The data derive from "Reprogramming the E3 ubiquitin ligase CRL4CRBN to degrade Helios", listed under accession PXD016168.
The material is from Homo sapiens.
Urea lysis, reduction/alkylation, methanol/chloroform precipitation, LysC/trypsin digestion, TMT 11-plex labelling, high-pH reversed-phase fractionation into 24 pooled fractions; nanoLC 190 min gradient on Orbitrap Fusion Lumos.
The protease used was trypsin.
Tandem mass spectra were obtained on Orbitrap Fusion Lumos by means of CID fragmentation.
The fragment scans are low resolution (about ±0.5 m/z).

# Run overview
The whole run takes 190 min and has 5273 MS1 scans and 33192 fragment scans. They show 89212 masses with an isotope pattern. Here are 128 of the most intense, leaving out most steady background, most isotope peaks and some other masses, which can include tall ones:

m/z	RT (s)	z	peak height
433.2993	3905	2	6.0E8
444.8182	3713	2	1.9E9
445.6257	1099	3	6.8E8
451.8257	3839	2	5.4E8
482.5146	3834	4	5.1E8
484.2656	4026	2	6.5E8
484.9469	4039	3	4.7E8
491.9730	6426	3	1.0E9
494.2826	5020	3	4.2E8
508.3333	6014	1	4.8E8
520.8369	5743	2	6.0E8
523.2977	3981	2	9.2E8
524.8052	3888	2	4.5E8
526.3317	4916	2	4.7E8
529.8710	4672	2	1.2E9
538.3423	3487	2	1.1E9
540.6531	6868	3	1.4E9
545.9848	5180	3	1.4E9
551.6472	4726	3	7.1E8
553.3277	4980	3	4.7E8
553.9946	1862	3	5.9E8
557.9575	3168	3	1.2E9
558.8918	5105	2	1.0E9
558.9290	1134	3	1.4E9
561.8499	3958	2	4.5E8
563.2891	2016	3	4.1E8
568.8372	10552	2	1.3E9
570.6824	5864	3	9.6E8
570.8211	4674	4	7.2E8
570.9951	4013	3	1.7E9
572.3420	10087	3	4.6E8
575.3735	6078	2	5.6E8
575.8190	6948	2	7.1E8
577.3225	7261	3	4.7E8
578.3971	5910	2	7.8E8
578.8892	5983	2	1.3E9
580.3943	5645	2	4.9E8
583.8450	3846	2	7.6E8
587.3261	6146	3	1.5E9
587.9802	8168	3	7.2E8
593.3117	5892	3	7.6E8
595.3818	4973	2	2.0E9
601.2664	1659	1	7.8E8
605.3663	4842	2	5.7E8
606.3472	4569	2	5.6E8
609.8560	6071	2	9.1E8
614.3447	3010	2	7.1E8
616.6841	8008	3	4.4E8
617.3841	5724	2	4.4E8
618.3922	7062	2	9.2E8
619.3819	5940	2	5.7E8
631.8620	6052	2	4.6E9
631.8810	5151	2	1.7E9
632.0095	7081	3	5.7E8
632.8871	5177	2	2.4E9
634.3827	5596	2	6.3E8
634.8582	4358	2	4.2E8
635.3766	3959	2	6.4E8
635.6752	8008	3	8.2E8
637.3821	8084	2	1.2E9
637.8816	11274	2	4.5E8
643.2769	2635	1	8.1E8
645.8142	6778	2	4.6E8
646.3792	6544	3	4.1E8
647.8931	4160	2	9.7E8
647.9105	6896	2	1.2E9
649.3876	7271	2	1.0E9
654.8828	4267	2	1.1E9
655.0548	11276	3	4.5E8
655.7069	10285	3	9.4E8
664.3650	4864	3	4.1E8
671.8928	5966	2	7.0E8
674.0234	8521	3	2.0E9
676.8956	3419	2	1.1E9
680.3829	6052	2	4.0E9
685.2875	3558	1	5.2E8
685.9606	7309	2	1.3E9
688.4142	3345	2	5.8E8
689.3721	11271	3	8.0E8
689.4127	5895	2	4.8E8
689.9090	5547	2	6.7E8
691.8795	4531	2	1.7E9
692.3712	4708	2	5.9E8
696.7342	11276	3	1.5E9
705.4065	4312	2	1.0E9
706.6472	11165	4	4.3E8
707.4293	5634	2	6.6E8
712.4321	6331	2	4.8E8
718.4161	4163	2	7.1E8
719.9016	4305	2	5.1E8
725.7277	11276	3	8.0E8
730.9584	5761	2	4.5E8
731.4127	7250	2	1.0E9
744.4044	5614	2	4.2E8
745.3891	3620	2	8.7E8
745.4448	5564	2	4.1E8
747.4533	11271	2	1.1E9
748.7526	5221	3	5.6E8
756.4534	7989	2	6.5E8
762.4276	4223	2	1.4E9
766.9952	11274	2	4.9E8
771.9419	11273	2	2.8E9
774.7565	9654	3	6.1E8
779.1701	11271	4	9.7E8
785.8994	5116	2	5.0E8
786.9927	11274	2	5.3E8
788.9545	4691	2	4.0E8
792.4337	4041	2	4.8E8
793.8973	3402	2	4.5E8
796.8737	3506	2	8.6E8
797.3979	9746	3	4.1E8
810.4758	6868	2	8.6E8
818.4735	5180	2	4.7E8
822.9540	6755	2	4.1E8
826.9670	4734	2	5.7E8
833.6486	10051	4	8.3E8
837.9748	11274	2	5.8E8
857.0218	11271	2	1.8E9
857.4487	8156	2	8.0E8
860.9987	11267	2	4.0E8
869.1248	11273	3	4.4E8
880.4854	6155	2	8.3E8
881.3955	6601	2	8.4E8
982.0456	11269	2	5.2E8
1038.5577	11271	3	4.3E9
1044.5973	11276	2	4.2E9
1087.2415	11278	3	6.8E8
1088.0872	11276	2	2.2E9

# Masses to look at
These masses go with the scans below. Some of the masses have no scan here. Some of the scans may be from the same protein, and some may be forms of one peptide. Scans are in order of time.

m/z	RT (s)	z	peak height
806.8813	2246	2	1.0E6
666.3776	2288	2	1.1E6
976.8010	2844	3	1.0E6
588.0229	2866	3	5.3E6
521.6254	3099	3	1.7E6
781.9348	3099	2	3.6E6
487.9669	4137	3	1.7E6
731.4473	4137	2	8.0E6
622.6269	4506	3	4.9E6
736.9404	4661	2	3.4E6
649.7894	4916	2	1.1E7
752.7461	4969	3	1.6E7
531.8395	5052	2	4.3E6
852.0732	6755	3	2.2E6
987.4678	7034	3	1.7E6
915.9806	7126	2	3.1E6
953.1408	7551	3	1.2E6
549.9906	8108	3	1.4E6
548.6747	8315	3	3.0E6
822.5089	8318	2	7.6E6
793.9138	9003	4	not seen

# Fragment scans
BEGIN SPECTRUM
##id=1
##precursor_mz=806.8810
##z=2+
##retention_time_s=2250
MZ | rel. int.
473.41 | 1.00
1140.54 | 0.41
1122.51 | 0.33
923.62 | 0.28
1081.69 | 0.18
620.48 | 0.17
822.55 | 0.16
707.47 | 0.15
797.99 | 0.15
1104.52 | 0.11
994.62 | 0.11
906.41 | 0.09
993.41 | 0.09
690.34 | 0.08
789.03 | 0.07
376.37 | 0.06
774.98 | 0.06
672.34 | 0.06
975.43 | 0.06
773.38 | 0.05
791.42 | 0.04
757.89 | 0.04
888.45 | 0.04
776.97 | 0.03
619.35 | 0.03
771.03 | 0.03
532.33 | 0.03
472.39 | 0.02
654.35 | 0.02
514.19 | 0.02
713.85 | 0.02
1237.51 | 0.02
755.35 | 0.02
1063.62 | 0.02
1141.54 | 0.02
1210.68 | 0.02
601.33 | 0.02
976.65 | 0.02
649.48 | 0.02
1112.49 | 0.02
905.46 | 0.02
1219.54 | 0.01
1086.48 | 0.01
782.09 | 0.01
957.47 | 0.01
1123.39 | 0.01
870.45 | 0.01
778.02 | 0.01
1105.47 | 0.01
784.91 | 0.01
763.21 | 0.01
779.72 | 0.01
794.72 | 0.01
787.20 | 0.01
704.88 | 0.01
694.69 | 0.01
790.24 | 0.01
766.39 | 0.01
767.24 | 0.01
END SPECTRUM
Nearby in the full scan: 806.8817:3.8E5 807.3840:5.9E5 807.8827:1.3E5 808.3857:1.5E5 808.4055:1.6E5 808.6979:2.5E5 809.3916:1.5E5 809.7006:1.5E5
Assignment: GEESESATDSFPK[TMT6plex] (confidence 99%)
Interpreted peaks: y2+ = 473.41, b11+ = 1140.54, b11-H2O+ = 1122.51, y6+ = 923.62, y8+ = 1081.69, y3+ = 620.48, y5+ = 822.55, y4+ = 707.47, precursor-H2O++ = 797.99, y7+ = 994.62, b9+ = 906.41, b10+ = 993.41, b7+ = 690.34, y1+ = 376.37, b7-H2O+ = 672.34, b10-H2O+ = 975.43, b8-H2O+ = 773.38, b8+ = 791.42, b9-H2O+ = 888.45, b6+ = 619.35, b5+ = 532.33, b5-H2O+ = 514.19, y11++ = 713.85, b12+ = 1237.51, b11+ M+1 = 1141.54, b11-H2O+ M+1 = 1123.39

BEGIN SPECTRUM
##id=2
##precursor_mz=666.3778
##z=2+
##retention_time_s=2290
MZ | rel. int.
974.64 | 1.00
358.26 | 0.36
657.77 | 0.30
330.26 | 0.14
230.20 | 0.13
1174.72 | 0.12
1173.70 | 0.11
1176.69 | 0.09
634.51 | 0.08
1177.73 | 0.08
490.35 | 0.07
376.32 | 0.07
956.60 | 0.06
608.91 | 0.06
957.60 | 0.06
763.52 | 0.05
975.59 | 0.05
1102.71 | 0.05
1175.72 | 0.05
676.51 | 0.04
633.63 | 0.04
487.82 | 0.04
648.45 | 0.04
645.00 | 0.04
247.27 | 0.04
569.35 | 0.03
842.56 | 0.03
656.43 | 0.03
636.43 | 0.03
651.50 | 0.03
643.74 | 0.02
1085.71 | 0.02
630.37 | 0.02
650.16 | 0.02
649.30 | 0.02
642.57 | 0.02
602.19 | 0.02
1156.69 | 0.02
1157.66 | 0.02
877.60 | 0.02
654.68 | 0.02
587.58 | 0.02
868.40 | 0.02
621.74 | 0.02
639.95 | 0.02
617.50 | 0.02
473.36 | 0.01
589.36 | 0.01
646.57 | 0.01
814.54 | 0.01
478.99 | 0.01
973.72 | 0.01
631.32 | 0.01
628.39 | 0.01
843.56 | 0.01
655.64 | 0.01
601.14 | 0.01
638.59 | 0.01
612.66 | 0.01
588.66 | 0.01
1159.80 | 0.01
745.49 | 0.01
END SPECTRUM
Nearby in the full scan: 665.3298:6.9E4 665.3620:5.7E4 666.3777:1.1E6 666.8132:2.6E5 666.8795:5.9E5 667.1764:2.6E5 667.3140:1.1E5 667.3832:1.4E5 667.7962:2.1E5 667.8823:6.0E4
Assignment: [TMT6plex]-QPNSWNK[TMT6plex] (confidence 99%)
Interpreted peaks: y6+ = 974.64, b1+ = 358.26, precursor-H2O++ = 657.77, a1+ = 330.26, y2+ = 490.35, y1+ = 376.32, y4+ = 763.52, y6+ M+1 = 975.59, y3+ = 676.51, y6++ = 487.82, b3+ = 569.35, b5+ = 842.56, b4+ = 656.43, b5+ M+1 = 843.56

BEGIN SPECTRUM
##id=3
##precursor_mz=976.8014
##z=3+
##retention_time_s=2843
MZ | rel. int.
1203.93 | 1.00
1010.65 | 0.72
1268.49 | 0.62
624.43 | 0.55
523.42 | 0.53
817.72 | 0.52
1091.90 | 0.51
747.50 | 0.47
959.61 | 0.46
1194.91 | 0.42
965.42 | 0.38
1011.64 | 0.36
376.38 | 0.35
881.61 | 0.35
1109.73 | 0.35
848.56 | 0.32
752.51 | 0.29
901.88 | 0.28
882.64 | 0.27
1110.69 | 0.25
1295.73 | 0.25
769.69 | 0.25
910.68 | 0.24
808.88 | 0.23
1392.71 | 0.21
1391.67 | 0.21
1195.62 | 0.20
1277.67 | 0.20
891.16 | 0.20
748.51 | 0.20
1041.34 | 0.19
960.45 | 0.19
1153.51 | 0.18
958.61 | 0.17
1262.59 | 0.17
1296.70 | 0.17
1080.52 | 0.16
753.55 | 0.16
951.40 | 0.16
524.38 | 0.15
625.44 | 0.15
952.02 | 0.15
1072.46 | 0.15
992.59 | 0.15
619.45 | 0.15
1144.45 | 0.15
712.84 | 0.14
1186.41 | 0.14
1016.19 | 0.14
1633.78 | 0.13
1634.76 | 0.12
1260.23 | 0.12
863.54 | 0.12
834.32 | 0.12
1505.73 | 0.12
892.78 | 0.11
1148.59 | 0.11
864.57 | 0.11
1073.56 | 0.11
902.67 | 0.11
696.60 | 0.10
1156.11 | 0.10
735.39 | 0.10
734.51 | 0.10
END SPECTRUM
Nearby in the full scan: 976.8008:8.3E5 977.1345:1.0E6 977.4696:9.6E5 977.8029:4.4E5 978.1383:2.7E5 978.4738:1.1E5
Assignment: [TMT6plex]-NSSTQTQN[Deamidated]GNENQGEVEEQTFK[TMT6plex] (confidence 85%) / [TMT6plex]-NSSTQTQNGN[Deamidated]ENQGEVEEQTFK[TMT6plex] (confidence 5%) / [TMT6plex]-NSSTQTQ[Deamidated]NGNENQGEVEEQTFK[TMT6plex] (confidence 5%)
Interpreted peaks, assuming the first: b20++ = 1203.93, y6+ = 1010.65, b21-H2O++ = 1268.49, y3+ = 624.43, y2+ = 523.42, b13++ = 817.72, y17++ = 1091.90, b5+ = 747.50, b7-NH3+ = 959.61, b20-H2O++ = 1194.91, y6+ M+1 = 1011.64, y1+ = 376.38, y5+ = 881.61, y7+ = 1109.73, b6+ = 848.56, y4+ = 752.51, y7+ M+1 = 1110.69, y9+ = 1295.73, y11++ = 769.69, b15++ or y14-H2O++ = 910.68, b11+ M+1 = 1392.71, b11+ = 1391.67, y13++ = 891.16, b5+ M+1 = 748.51, y16++ = 1041.34, b7-NH3+ M+1 = 960.45, b7-H2O+ = 958.61, b10+ = 1262.59, y9+ M+1 = 1296.70, y2+ M+1 = 524.38, y3+ M+1 = 625.44, y6-H2O+ = 992.59, b4+ = 619.45, b13+ = 1633.78, b13+ M+1 = 1634.76, y5-H2O+ = 863.54, y12++ = 834.32, b12+ = 1505.73, b9+ = 1148.59, b11++ = 696.60, y4-H2O+ = 734.51

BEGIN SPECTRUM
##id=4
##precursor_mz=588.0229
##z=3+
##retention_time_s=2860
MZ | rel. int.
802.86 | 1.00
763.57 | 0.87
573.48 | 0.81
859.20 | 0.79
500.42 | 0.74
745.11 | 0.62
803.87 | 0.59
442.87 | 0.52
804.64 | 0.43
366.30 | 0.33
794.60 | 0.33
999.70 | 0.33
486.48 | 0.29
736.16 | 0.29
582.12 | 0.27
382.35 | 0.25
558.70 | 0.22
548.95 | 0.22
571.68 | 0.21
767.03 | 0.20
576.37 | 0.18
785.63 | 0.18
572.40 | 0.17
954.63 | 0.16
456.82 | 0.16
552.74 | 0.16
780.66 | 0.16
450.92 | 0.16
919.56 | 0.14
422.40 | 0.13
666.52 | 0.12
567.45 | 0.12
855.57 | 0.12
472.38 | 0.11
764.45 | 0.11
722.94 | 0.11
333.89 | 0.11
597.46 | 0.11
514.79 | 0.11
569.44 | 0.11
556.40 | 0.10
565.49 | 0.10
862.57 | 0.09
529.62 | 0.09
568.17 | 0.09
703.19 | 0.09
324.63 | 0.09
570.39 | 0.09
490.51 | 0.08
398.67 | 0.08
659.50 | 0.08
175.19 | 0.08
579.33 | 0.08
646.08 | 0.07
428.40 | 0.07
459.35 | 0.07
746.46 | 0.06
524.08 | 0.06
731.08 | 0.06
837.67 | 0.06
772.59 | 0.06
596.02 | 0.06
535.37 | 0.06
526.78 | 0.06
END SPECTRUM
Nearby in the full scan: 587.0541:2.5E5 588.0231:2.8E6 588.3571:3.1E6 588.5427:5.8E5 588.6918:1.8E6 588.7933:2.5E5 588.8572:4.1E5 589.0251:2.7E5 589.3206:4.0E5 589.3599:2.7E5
Assignment: [TMT6plex]-GATVTR[Dimethyl]GVPPPPTVR (confidence 90%)
Interpreted peaks: y7+ = 763.57, b8++ = 500.42, b13++ = 745.11, b14++ = 794.60, b8+ = 999.70, b13-H2O++ = 736.16, precursor-H2O+++ = 582.12, y7++ = 382.35, b9++ = 548.95, b14-H2O++ = 785.63, y10++ = 552.74, b7++ = 450.92, y9+ = 919.56, b6++ = 422.40, y6+ = 666.52, y4+ = 472.38, y7+ M+1 = 764.45, y6++ = 333.89, b10++ = 597.46, y5+ = 569.44, y8+ = 862.57, y13++ = 703.19, b5+ = 659.50, y1+ = 175.19, b11++ = 646.08, b3+ = 459.35, y7-NH3+ = 746.46

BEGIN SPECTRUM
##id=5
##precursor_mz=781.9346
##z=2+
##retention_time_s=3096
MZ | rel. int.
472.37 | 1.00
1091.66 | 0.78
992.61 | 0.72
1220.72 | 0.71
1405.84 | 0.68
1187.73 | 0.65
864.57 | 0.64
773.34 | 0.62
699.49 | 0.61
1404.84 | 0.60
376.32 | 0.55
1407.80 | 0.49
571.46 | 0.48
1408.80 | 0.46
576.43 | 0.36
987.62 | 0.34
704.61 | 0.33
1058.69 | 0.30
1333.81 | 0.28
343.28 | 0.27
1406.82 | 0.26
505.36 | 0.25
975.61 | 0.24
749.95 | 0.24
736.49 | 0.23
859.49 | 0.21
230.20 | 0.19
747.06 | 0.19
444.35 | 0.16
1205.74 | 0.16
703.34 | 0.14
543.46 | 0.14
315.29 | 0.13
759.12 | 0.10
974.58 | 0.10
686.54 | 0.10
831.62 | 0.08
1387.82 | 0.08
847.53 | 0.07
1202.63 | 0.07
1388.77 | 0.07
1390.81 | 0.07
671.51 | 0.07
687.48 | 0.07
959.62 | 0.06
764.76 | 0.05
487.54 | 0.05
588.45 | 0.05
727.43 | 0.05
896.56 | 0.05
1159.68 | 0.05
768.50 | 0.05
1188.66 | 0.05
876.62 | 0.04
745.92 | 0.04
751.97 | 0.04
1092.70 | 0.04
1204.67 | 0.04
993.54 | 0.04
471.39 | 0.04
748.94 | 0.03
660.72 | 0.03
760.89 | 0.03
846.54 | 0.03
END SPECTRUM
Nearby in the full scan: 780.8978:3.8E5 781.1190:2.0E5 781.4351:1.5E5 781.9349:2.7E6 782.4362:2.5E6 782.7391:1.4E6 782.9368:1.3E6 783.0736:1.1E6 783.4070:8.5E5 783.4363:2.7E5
Assignment: [TMT6plex]-LEVQC[Carbamidomethyl]QAEK[TMT6plex] (confidence 99%)
Interpreted peaks: b2+ = 472.37, y7+ = 1091.66, y6+ = 992.61, y8+ = 1220.72, b8+ = 1187.73, y5+ = 864.57, precursor-H2O++ = 773.34, b4+ = 699.49, y1+ = 376.32, b3+ = 571.46, y3+ = 576.43, b6+ = 987.62, y4+ = 704.61, b7+ = 1058.69, b1+ = 343.28, y2+ = 505.36, y6-NH3+ = 975.61, b5+ = 859.49, a2+ = 444.35, a3+ = 543.46, a1+ = 315.29, y6-H2O+ = 974.58, y4-H2O+ = 686.54, a5+ = 831.62, y5-NH3+ = 847.53, y8-H2O+ = 1202.63, a4+ = 671.51, a6+ = 959.62, y2-H2O+ = 487.54, a8+ = 1159.68, b8+ M+1 = 1188.66, y7+ M+1 = 1092.70, y6+ M+1 = 993.54, y5-H2O+ = 846.54

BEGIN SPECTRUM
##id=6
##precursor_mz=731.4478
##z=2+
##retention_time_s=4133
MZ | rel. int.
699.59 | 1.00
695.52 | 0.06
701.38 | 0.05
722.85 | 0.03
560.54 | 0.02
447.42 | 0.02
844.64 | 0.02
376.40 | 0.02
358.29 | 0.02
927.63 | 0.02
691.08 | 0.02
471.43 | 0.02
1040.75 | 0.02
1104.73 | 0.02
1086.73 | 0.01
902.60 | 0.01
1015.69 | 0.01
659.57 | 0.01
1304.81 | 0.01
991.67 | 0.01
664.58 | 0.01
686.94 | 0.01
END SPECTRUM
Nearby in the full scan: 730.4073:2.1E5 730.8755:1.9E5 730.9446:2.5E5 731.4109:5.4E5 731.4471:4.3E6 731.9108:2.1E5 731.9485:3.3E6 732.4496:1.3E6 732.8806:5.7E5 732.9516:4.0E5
Assignment: [TMT6plex]-QLM[Oxidation]GQVLAK[TMT6plex] (confidence 90%)
Interpreted peaks: y3+ = 560.54, y2+ = 447.42, y6+ = 844.64, y1+ = 376.40, b2+ = 471.43, b6+ = 902.60, b7+ = 1015.69

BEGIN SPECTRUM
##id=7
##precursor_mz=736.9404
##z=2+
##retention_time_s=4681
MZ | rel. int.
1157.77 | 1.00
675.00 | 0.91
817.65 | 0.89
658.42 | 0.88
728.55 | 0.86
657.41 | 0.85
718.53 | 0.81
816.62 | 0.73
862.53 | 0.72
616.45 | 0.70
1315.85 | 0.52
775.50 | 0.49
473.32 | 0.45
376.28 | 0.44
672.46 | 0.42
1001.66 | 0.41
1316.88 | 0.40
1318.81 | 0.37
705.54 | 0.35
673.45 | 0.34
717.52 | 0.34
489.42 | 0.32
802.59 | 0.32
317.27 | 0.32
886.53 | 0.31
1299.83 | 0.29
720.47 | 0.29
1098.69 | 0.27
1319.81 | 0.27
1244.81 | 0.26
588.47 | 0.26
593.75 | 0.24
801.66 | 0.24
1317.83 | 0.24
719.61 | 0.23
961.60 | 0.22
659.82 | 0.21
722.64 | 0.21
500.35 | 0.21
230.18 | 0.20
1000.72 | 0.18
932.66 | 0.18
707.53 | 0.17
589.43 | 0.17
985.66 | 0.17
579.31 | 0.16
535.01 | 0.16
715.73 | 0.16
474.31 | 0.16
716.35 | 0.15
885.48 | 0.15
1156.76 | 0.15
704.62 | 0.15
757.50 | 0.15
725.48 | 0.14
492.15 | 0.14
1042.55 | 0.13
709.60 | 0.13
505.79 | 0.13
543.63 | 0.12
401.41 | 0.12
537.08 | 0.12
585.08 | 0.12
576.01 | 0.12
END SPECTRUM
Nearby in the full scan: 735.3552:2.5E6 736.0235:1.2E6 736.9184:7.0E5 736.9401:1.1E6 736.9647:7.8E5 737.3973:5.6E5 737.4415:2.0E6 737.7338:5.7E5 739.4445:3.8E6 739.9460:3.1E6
Assignment: [TMT6plex]-SPQDVEVLK[TMT6plex] (confidence 99%)
Interpreted peaks: b4+ = 657.41, y5+ = 816.62, y1+ = 376.28, y4+ = 717.52, y2+ = 489.42, b1+ = 317.27, y3+ = 588.47, b6+ = 885.48, y8+ = 1156.76

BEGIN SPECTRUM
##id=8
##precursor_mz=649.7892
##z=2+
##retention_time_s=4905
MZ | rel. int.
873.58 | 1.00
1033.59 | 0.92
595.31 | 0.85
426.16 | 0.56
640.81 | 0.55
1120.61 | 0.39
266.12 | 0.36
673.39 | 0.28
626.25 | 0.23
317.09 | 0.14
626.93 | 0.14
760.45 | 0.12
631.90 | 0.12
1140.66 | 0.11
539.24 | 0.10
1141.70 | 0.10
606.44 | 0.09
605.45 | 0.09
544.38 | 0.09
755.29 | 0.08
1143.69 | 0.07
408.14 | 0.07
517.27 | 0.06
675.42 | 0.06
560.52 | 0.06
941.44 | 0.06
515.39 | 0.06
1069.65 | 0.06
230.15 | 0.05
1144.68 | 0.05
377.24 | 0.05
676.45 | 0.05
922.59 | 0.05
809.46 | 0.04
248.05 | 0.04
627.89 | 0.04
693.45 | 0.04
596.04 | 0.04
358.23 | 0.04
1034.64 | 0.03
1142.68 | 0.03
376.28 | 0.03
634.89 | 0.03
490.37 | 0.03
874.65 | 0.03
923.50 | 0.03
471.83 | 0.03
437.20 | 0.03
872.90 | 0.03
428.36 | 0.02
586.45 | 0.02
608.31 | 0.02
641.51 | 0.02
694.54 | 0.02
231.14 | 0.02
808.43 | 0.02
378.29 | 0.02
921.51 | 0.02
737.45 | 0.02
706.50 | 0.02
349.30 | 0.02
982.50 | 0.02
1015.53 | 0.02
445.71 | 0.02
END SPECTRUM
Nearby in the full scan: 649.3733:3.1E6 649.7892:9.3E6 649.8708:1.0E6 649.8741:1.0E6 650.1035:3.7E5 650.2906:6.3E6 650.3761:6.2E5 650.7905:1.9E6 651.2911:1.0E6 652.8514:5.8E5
Assignment: [TMT6plex]-QWESLC[Carbamidomethyl]SC[Carbamidomethyl] (confidence 99%)
Interpreted peaks: b5+ = 873.58, b6+ = 1033.59, y3+ = 426.16, precursor-H2O++ = 640.81, b7+ = 1120.61, y2+ = 266.12, b3+ = 673.39, y5+ = 626.25, b4+ = 760.45, y4+ = 539.24, b2+ = 544.38, y6+ = 755.29, y3-H2O+ = 408.14, y7+ = 941.44, y2-H2O+ = 248.05, b1+ = 358.23, b6+ M+1 = 1034.64, b5+ M+1 = 874.65, y5-H2O+ = 608.31, b6-H2O+ = 1015.53

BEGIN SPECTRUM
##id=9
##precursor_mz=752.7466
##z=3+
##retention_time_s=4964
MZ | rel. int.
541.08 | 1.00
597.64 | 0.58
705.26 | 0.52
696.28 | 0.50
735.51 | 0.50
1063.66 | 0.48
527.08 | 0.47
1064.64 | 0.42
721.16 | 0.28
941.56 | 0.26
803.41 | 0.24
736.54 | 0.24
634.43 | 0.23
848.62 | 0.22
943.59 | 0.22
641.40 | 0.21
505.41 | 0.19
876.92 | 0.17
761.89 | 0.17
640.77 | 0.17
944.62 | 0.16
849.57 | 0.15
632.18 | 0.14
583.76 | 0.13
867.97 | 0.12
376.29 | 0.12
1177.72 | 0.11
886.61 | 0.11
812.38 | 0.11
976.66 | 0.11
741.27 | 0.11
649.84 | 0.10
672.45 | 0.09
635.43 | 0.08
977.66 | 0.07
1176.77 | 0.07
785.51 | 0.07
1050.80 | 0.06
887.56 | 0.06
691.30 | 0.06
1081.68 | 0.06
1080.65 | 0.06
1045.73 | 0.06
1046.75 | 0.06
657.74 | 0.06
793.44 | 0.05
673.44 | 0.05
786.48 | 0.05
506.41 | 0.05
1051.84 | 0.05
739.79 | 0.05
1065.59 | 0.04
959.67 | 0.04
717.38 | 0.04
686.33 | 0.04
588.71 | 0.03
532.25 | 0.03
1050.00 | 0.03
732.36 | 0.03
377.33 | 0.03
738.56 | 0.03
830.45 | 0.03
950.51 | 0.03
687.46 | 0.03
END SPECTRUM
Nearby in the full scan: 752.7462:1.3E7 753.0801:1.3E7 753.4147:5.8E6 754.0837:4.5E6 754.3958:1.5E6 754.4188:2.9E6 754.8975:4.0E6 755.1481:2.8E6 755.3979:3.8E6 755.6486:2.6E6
Assignment: [TMT6plex]-QNAELTGHISQLTEEK[TMT6plex] (confidence 99%)
Interpreted peaks: b8++ = 541.08, b9++ = 597.64, b11++ = 705.26, y4+ = 735.51, y7+ = 1063.66, y3+ = 634.43, y5+ = 848.62, b7+ = 943.59, y2+ = 505.41, b14++ = 876.92, b12++ = 761.89, b10++ = 640.77, b7+ M+1 = 944.62, y5+ M+1 = 849.57, y1+ = 376.29, b6+ = 886.61, b13++ = 812.38, y6+ = 976.66, b4+ = 672.45, y3+ M+1 = 635.43, y6+ M+1 = 977.66, y8+ = 1176.77, b5+ = 785.51, b6+ M+1 = 887.56, b8+ = 1080.65, y7-H2O+ = 1045.73, b4+ M+1 = 673.44, y2+ M+1 = 506.41, y6-NH3+ = 959.67, y4-H2O+ = 717.38, y1+ M+1 = 377.33

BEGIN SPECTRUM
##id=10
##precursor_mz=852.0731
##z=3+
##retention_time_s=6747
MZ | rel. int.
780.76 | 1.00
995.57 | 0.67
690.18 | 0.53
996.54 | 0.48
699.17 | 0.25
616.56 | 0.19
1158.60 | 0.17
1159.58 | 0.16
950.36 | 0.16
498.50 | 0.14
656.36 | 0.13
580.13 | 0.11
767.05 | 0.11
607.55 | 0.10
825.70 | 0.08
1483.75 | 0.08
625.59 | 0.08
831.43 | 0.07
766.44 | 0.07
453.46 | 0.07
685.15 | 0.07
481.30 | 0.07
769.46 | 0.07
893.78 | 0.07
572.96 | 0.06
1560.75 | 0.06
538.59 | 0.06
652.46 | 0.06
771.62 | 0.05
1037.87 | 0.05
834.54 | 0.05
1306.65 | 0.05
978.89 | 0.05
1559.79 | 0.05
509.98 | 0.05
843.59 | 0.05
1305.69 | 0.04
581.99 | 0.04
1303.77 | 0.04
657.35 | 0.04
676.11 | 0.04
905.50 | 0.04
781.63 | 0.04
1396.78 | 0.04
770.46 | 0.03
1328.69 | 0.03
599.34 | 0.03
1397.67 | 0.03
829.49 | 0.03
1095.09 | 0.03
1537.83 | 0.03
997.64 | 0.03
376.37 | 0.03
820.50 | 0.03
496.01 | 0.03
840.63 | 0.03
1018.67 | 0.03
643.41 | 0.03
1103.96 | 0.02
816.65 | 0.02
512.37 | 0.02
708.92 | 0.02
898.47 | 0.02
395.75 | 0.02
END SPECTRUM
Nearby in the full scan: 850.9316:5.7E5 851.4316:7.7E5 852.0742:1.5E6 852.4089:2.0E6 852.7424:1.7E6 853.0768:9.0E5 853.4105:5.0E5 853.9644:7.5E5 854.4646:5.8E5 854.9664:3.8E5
Assignment: [TMT6plex]-HNPPDDIGSSFYPELGSYSSR (confidence 99%)
Interpreted peaks: b12++ = 780.76, y9+ = 995.57, b11-H2O++ = 690.18, y9+ M+1 = 996.54, b11++ = 699.17, b10-H2O++ = 616.56, y10+ = 1158.60, b15++ = 950.36, y9++ = 498.50, y6+ = 656.36, y10++ = 580.13, b10++ = 625.59, b2+ = 481.30, y7+ = 769.46, b12+ = 1559.79, b7++ = 509.98, y11+ = 1305.69, b9++ = 581.99, b6+ = 905.50, b11+ = 1396.78, y7+ M+1 = 770.46, y5+ = 599.34, b11+ M+1 = 1397.67, b7+ = 1018.67, y4+ = 512.37, y8+ = 898.47, b5++ = 395.75

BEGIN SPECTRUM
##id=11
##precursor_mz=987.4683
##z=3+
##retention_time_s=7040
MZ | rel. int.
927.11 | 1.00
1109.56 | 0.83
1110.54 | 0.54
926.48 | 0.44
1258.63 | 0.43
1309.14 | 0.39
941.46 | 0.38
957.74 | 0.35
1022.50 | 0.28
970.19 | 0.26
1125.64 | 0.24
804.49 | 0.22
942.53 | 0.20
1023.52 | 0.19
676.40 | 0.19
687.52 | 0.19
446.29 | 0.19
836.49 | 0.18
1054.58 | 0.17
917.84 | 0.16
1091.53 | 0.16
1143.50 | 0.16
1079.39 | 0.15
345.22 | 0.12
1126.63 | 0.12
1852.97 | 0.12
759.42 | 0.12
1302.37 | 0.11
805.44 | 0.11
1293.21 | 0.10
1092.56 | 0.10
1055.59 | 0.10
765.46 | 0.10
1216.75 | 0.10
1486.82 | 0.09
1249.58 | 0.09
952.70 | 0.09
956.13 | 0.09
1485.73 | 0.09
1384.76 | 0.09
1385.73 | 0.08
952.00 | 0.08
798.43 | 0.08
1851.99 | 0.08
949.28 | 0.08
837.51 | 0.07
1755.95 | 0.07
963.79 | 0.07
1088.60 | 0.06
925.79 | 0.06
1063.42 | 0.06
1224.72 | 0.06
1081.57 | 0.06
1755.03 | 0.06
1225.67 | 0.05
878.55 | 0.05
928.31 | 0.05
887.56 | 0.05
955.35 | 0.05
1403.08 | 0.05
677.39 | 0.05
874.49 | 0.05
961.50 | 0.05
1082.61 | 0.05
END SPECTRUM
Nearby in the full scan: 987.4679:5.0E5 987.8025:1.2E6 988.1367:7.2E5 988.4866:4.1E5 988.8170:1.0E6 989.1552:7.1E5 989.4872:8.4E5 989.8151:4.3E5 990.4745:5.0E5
Assignment: [TMT6plex]-DPYC[Carbamidomethyl]AWSPPTATC[Carbamidomethyl]VALHQTESPSR (confidence 99%)
Interpreted peaks: b7+ = 1109.56, b7+ M+1 = 1110.54, y17++ = 926.48, y8+ = 941.46, b6+ = 1022.50, y18++ = 970.19, y10+ = 1125.64, y7+ = 804.49, y8+ M+1 = 942.53, b6+ M+1 = 1023.52, y6+ = 676.40, y4+ = 446.29, b5+ = 836.49, y9+ = 1054.58, b7-H2O+ = 1091.53, b18++ = 1143.50, b17++ = 1079.39, b1+ = 345.22, y10+ M+1 = 1126.63, y7+ M+1 = 805.44, b7-H2O+ M+1 = 1092.56, y9+ M+1 = 1055.59, b4+ = 765.46, y13+ M+1 = 1486.82, y13+ = 1485.73, y12+ = 1384.76, y12+ M+1 = 1385.73, y17+ = 1851.99, b5+ M+1 = 837.51, y16+ M+1 = 1755.95, y11+ = 1224.72, a7+ = 1081.57, y16+ = 1755.03, y11+ M+1 = 1225.67, y6+ M+1 = 677.39

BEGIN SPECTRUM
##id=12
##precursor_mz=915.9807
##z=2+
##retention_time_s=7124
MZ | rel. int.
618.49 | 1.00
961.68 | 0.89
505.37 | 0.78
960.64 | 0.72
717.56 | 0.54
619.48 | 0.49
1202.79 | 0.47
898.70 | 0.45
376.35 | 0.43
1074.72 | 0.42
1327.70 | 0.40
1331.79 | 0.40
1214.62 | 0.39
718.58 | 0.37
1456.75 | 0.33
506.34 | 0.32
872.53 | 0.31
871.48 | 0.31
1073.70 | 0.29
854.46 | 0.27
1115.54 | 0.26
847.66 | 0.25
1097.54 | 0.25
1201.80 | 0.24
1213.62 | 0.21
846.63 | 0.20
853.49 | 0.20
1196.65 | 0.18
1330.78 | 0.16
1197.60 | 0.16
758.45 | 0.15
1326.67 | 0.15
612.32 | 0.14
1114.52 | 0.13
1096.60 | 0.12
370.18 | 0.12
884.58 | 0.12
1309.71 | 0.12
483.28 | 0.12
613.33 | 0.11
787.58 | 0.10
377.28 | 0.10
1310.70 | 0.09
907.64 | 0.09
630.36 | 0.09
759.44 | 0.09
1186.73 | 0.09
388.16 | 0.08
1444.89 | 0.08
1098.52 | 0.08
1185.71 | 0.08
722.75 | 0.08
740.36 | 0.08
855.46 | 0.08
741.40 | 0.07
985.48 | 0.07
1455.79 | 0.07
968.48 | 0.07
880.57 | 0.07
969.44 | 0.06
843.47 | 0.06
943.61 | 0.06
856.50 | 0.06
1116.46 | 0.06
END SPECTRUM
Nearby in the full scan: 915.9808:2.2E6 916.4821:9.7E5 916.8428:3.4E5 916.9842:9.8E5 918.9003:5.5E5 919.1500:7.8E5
Assignment: EEEIEQLNEVIEK[TMT6plex] (confidence 99%)
Interpreted peaks: y3+ = 618.49, y2+ = 505.37, y6+ = 960.64, y4+ = 717.56, y3+ M+1 = 619.48, y1+ = 376.35, y2+ M+1 = 506.34, b7+ = 871.48, y7+ = 1073.70, b7-NH3+ = 854.46, b9-NH3+ = 1097.54, y8+ = 1201.80, b10+ = 1213.62, y5+ = 846.63, b7-H2O+ = 853.49, b10-NH3+ = 1196.65, y9+ = 1330.78, b10-NH3+ M+1 = 1197.60, b6+ = 758.45, b11+ = 1326.67, b5-H2O+ = 612.32, b9+ = 1114.52, b9-H2O+ = 1096.60, b3-H2O+ = 370.18, b11-NH3+ = 1309.71, b4-H2O+ = 483.28, y1+ M+1 = 377.28, b11-NH3+ M+1 = 1310.70, b5+ = 630.36, b6+ M+1 = 759.44, b3+ = 388.16, b9-NH3+ M+1 = 1098.52, a10+ = 1185.71, y10++ = 722.75, b6-H2O+ = 740.36, b7-NH3+ M+1 = 855.46, b8+ = 985.48, b12+ = 1455.79, b8-NH3+ = 968.48, a7+ = 843.47, y6-NH3+ = 943.61

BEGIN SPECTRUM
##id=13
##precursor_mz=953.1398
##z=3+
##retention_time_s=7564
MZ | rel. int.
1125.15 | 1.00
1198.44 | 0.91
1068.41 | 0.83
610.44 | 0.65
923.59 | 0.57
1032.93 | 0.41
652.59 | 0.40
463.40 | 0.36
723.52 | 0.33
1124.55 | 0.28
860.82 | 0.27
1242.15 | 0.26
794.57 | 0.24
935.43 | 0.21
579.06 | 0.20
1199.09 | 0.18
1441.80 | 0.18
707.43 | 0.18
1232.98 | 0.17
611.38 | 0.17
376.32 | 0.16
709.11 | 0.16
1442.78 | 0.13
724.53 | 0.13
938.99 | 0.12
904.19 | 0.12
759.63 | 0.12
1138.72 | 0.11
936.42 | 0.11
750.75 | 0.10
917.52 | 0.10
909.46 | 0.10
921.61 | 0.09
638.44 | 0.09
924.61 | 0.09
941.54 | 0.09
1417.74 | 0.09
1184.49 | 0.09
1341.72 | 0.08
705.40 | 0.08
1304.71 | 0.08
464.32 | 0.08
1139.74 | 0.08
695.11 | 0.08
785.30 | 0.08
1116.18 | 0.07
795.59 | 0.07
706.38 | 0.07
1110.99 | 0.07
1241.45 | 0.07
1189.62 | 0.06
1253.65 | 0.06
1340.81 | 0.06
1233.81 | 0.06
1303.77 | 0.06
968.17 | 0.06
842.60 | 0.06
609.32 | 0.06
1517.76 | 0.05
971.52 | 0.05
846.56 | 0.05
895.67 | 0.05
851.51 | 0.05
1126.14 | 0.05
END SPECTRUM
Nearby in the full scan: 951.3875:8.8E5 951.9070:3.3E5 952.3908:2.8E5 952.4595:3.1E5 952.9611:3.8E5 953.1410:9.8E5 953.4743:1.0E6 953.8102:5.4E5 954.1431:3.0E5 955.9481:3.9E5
Assignment: [TMT6plex]-MHETNQGEFITSDSQEALFSK[TMT6plex] (confidence 99%)
Interpreted peaks: b19++ = 1198.44, b17++ = 1068.41, y3+ = 610.44, y6+ = 923.59, b16++ = 1032.93, b9++ = 652.59, y2+ = 463.40, y4+ = 723.52, b18++ = 1124.55, b13++ = 860.82, y5+ = 794.57, b8++ = 579.06, y11+ = 1441.80, y3+ M+1 = 611.38, y1+ = 376.32, b10++ = 709.11, y11+ M+1 = 1442.78, y4+ M+1 = 724.53, b14++ = 904.19, b11++ = 759.63, y8+ = 1138.72, y6+ M+1 = 924.61, y2+ M+1 = 464.32, y8+ M+1 = 1139.74, y5+ M+1 = 795.59, y9+ = 1253.65, y10+ = 1340.81, b9+ = 1303.77, b15++ = 968.17, b3-H2O+ = 609.32, b11+ = 1517.76

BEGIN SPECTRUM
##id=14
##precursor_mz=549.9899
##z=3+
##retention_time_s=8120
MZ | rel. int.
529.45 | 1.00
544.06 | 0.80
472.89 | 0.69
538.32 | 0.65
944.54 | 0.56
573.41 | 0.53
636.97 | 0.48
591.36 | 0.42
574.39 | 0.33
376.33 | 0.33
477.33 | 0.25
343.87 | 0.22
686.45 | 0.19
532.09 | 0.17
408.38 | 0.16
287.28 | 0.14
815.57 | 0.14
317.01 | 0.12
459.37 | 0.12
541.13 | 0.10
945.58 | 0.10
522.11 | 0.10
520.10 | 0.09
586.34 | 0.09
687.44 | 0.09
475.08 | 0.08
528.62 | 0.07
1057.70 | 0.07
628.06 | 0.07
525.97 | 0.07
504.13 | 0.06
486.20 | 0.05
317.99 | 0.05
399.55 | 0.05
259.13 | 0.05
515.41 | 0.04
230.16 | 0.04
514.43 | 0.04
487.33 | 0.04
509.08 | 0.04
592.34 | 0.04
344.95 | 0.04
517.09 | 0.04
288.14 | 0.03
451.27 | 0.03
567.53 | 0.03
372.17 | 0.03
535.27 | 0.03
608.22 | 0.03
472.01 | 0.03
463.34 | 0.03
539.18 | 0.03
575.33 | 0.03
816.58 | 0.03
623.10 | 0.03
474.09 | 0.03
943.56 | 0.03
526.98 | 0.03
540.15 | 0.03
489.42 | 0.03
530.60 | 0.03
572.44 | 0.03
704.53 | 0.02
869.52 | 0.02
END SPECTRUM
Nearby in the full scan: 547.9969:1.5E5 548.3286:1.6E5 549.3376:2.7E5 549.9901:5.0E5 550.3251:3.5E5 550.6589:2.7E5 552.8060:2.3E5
Assignment: [TMT6plex]-ETIIEELNTK[TMT6plex] (confidence 99%)
Interpreted peaks: b7++ = 529.45, precursor-H2O+++ = 544.06, b6++ = 472.89, y7++ = 538.32, b6+ = 944.54, b3+ = 573.41, b9++ = 636.97, y3+ = 591.36, y1+ = 376.33, y2+ = 477.33, b4++ or y4-H2O++ = 343.87, b4+ = 686.45, b5++ or y5-H2O++ = 408.38, b3++ or y3-H2O++ = 287.28, b5+ = 815.57, y2-H2O+ = 459.37, b6+ M+1 = 945.58, b7+ = 1057.70, y3+ M+1 = 592.34, b5+ M+1 = 816.58, y4+ = 704.53

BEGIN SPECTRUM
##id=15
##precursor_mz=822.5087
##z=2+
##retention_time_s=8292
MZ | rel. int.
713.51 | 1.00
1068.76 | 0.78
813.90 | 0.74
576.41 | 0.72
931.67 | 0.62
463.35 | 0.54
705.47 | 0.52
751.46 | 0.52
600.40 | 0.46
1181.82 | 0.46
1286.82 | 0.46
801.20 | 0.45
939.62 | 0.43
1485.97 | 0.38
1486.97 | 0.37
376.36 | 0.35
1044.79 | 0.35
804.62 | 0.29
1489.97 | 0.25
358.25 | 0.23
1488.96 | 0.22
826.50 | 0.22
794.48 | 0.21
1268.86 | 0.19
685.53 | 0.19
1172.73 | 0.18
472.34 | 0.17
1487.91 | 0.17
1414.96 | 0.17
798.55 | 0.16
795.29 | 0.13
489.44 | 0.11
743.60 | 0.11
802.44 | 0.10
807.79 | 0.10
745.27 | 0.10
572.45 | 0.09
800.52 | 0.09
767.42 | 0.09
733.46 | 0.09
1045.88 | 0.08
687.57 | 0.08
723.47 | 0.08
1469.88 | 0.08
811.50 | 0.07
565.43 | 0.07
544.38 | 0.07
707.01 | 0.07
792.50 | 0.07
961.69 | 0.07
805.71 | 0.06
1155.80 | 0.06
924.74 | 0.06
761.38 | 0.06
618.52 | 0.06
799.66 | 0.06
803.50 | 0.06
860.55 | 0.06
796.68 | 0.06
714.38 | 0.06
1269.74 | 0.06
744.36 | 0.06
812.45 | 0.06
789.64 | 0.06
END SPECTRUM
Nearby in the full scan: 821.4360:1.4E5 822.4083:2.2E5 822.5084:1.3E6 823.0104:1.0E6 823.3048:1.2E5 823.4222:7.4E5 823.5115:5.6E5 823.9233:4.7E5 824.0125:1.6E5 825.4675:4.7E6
Assignment: [TMT6plex]-QNQLILEISK[TMT6plex] (confidence 99%)
Interpreted peaks: b4+ = 713.51, b7+ = 1068.76, precursor-H2O++ = 813.90, y3+ = 576.41, y6+ = 931.67, y2+ = 463.35, y4+ = 705.47, b3+ = 600.40, b8+ = 1181.82, y9+ = 1286.82, b6+ = 939.62, y1+ = 376.36, y7+ = 1044.79, b1+ = 358.25, b5+ = 826.50, b9+ = 1268.86, a4+ = 685.53, y8+ = 1172.73, b2+ = 472.34, a5+ = 798.55, a3+ = 572.45, y5-H2O+ = 800.52, y7+ M+1 = 1045.88, y4-H2O+ = 687.57, y8-NH3+ = 1155.80, b4+ M+1 = 714.38

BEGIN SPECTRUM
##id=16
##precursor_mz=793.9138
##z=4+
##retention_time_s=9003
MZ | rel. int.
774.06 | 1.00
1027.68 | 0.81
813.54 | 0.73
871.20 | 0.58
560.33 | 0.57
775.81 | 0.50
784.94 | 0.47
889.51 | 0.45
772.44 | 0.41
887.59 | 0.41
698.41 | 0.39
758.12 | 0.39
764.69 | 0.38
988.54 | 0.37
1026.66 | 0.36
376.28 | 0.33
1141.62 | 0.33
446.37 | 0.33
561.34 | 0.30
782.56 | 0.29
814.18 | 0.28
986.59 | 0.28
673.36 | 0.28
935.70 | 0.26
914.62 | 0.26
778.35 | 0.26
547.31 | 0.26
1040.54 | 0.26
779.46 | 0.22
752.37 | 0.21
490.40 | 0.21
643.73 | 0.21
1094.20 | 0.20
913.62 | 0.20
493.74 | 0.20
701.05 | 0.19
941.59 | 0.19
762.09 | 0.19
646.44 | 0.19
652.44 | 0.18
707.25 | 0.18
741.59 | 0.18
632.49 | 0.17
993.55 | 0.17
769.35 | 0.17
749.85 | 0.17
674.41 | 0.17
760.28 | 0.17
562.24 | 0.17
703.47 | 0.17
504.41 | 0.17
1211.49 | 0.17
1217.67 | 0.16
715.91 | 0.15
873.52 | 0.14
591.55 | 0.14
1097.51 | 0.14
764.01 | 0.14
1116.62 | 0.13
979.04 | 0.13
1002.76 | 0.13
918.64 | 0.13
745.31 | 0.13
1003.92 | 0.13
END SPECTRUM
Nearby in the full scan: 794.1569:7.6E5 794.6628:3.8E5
Assignment: [TMT6plex]-SN[Deamidated]GTIALVDDSEDPGANVSNIQLQQK[TMT6plex] (confidence 90%)
Interpreted peaks: y13++ = 813.54, y14++ = 871.20, b7+ = 887.59, y1+ = 376.28, b21-H2O++ = 1141.62, y6+ or b8+ = 986.59, y15++ = 935.70, y18++ or b20++ = 1094.20, y10++ = 701.05, y3+ = 632.49, b18++ = 993.55, b5+ = 703.47, y2+ = 504.41, y5+ = 873.52, y16++ = 979.04

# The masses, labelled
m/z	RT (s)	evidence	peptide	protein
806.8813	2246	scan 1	GEESESATDSFPK[TMT6plex]	AKAP9
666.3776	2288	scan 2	[TMT6plex]-QPNSWNK[TMT6plex]	TNRC6B
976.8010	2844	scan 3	[TMT6plex]-NSSTQTQN[Deamidated]GNENQGEVEEQTFK[TMT6plex] (site uncertain)	AKAP9
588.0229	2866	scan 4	[TMT6plex]-GATVTR[Dimethyl]GVPPPPTVR	KHDRBS1
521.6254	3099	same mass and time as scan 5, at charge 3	[TMT6plex]-LEVQC[Carbamidomethyl]QAEK[TMT6plex]	AKAP9
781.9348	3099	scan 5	[TMT6plex]-LEVQC[Carbamidomethyl]QAEK[TMT6plex]	AKAP9
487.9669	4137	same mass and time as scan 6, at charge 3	[TMT6plex]-QLM[Oxidation]GQVLAK[TMT6plex]	MYBBP1A
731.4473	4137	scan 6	[TMT6plex]-QLM[Oxidation]GQVLAK[TMT6plex]	MYBBP1A
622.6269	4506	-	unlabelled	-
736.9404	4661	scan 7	[TMT6plex]-SPQDVEVLK[TMT6plex]	AKAP9
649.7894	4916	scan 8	[TMT6plex]-QWESLC[Carbamidomethyl]SC[Carbamidomethyl]	ZC3HC1
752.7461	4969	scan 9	[TMT6plex]-QNAELTGHISQLTEEK[TMT6plex]	AKAP9
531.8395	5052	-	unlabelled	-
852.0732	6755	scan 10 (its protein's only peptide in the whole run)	[TMT6plex]-HNPPDDIGSSFYPELGSYSSR	MANEA (rests on one peptide)
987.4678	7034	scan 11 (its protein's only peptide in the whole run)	[TMT6plex]-DPYC[Carbamidomethyl]AWSPPTATC[Carbamidomethyl]VALHQTESPSR	SEMA4D (rests on one peptide)
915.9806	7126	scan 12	EEEIEQLNEVIEK[TMT6plex]	AKAP9
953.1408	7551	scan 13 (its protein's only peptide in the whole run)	[TMT6plex]-MHETNQGEFITSDSQEALFSK[TMT6plex]	MYSM1 (rests on one peptide)
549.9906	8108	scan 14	[TMT6plex]-ETIIEELNTK[TMT6plex]	AKAP9
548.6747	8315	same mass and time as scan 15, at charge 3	[TMT6plex]-QNQLILEISK[TMT6plex]	AKAP9
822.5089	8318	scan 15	[TMT6plex]-QNQLILEISK[TMT6plex]	AKAP9
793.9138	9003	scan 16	[TMT6plex]-SN[Deamidated]GTIALVDDSEDPGANVSNIQLQQK[TMT6plex]	CCDC91

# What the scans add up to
- Scans 1, 3, 5, 7, 9, 12, 14 and 15: 8 peptides of A-kinase anchor protein 9 (AKAP9, Q99996). These scans cover residues 328-337, 692-701, 1680-1701, 2006-2014, 2346-2358, 2665-2673, 2929-2941 and 3591-3606 of its 3907 residues.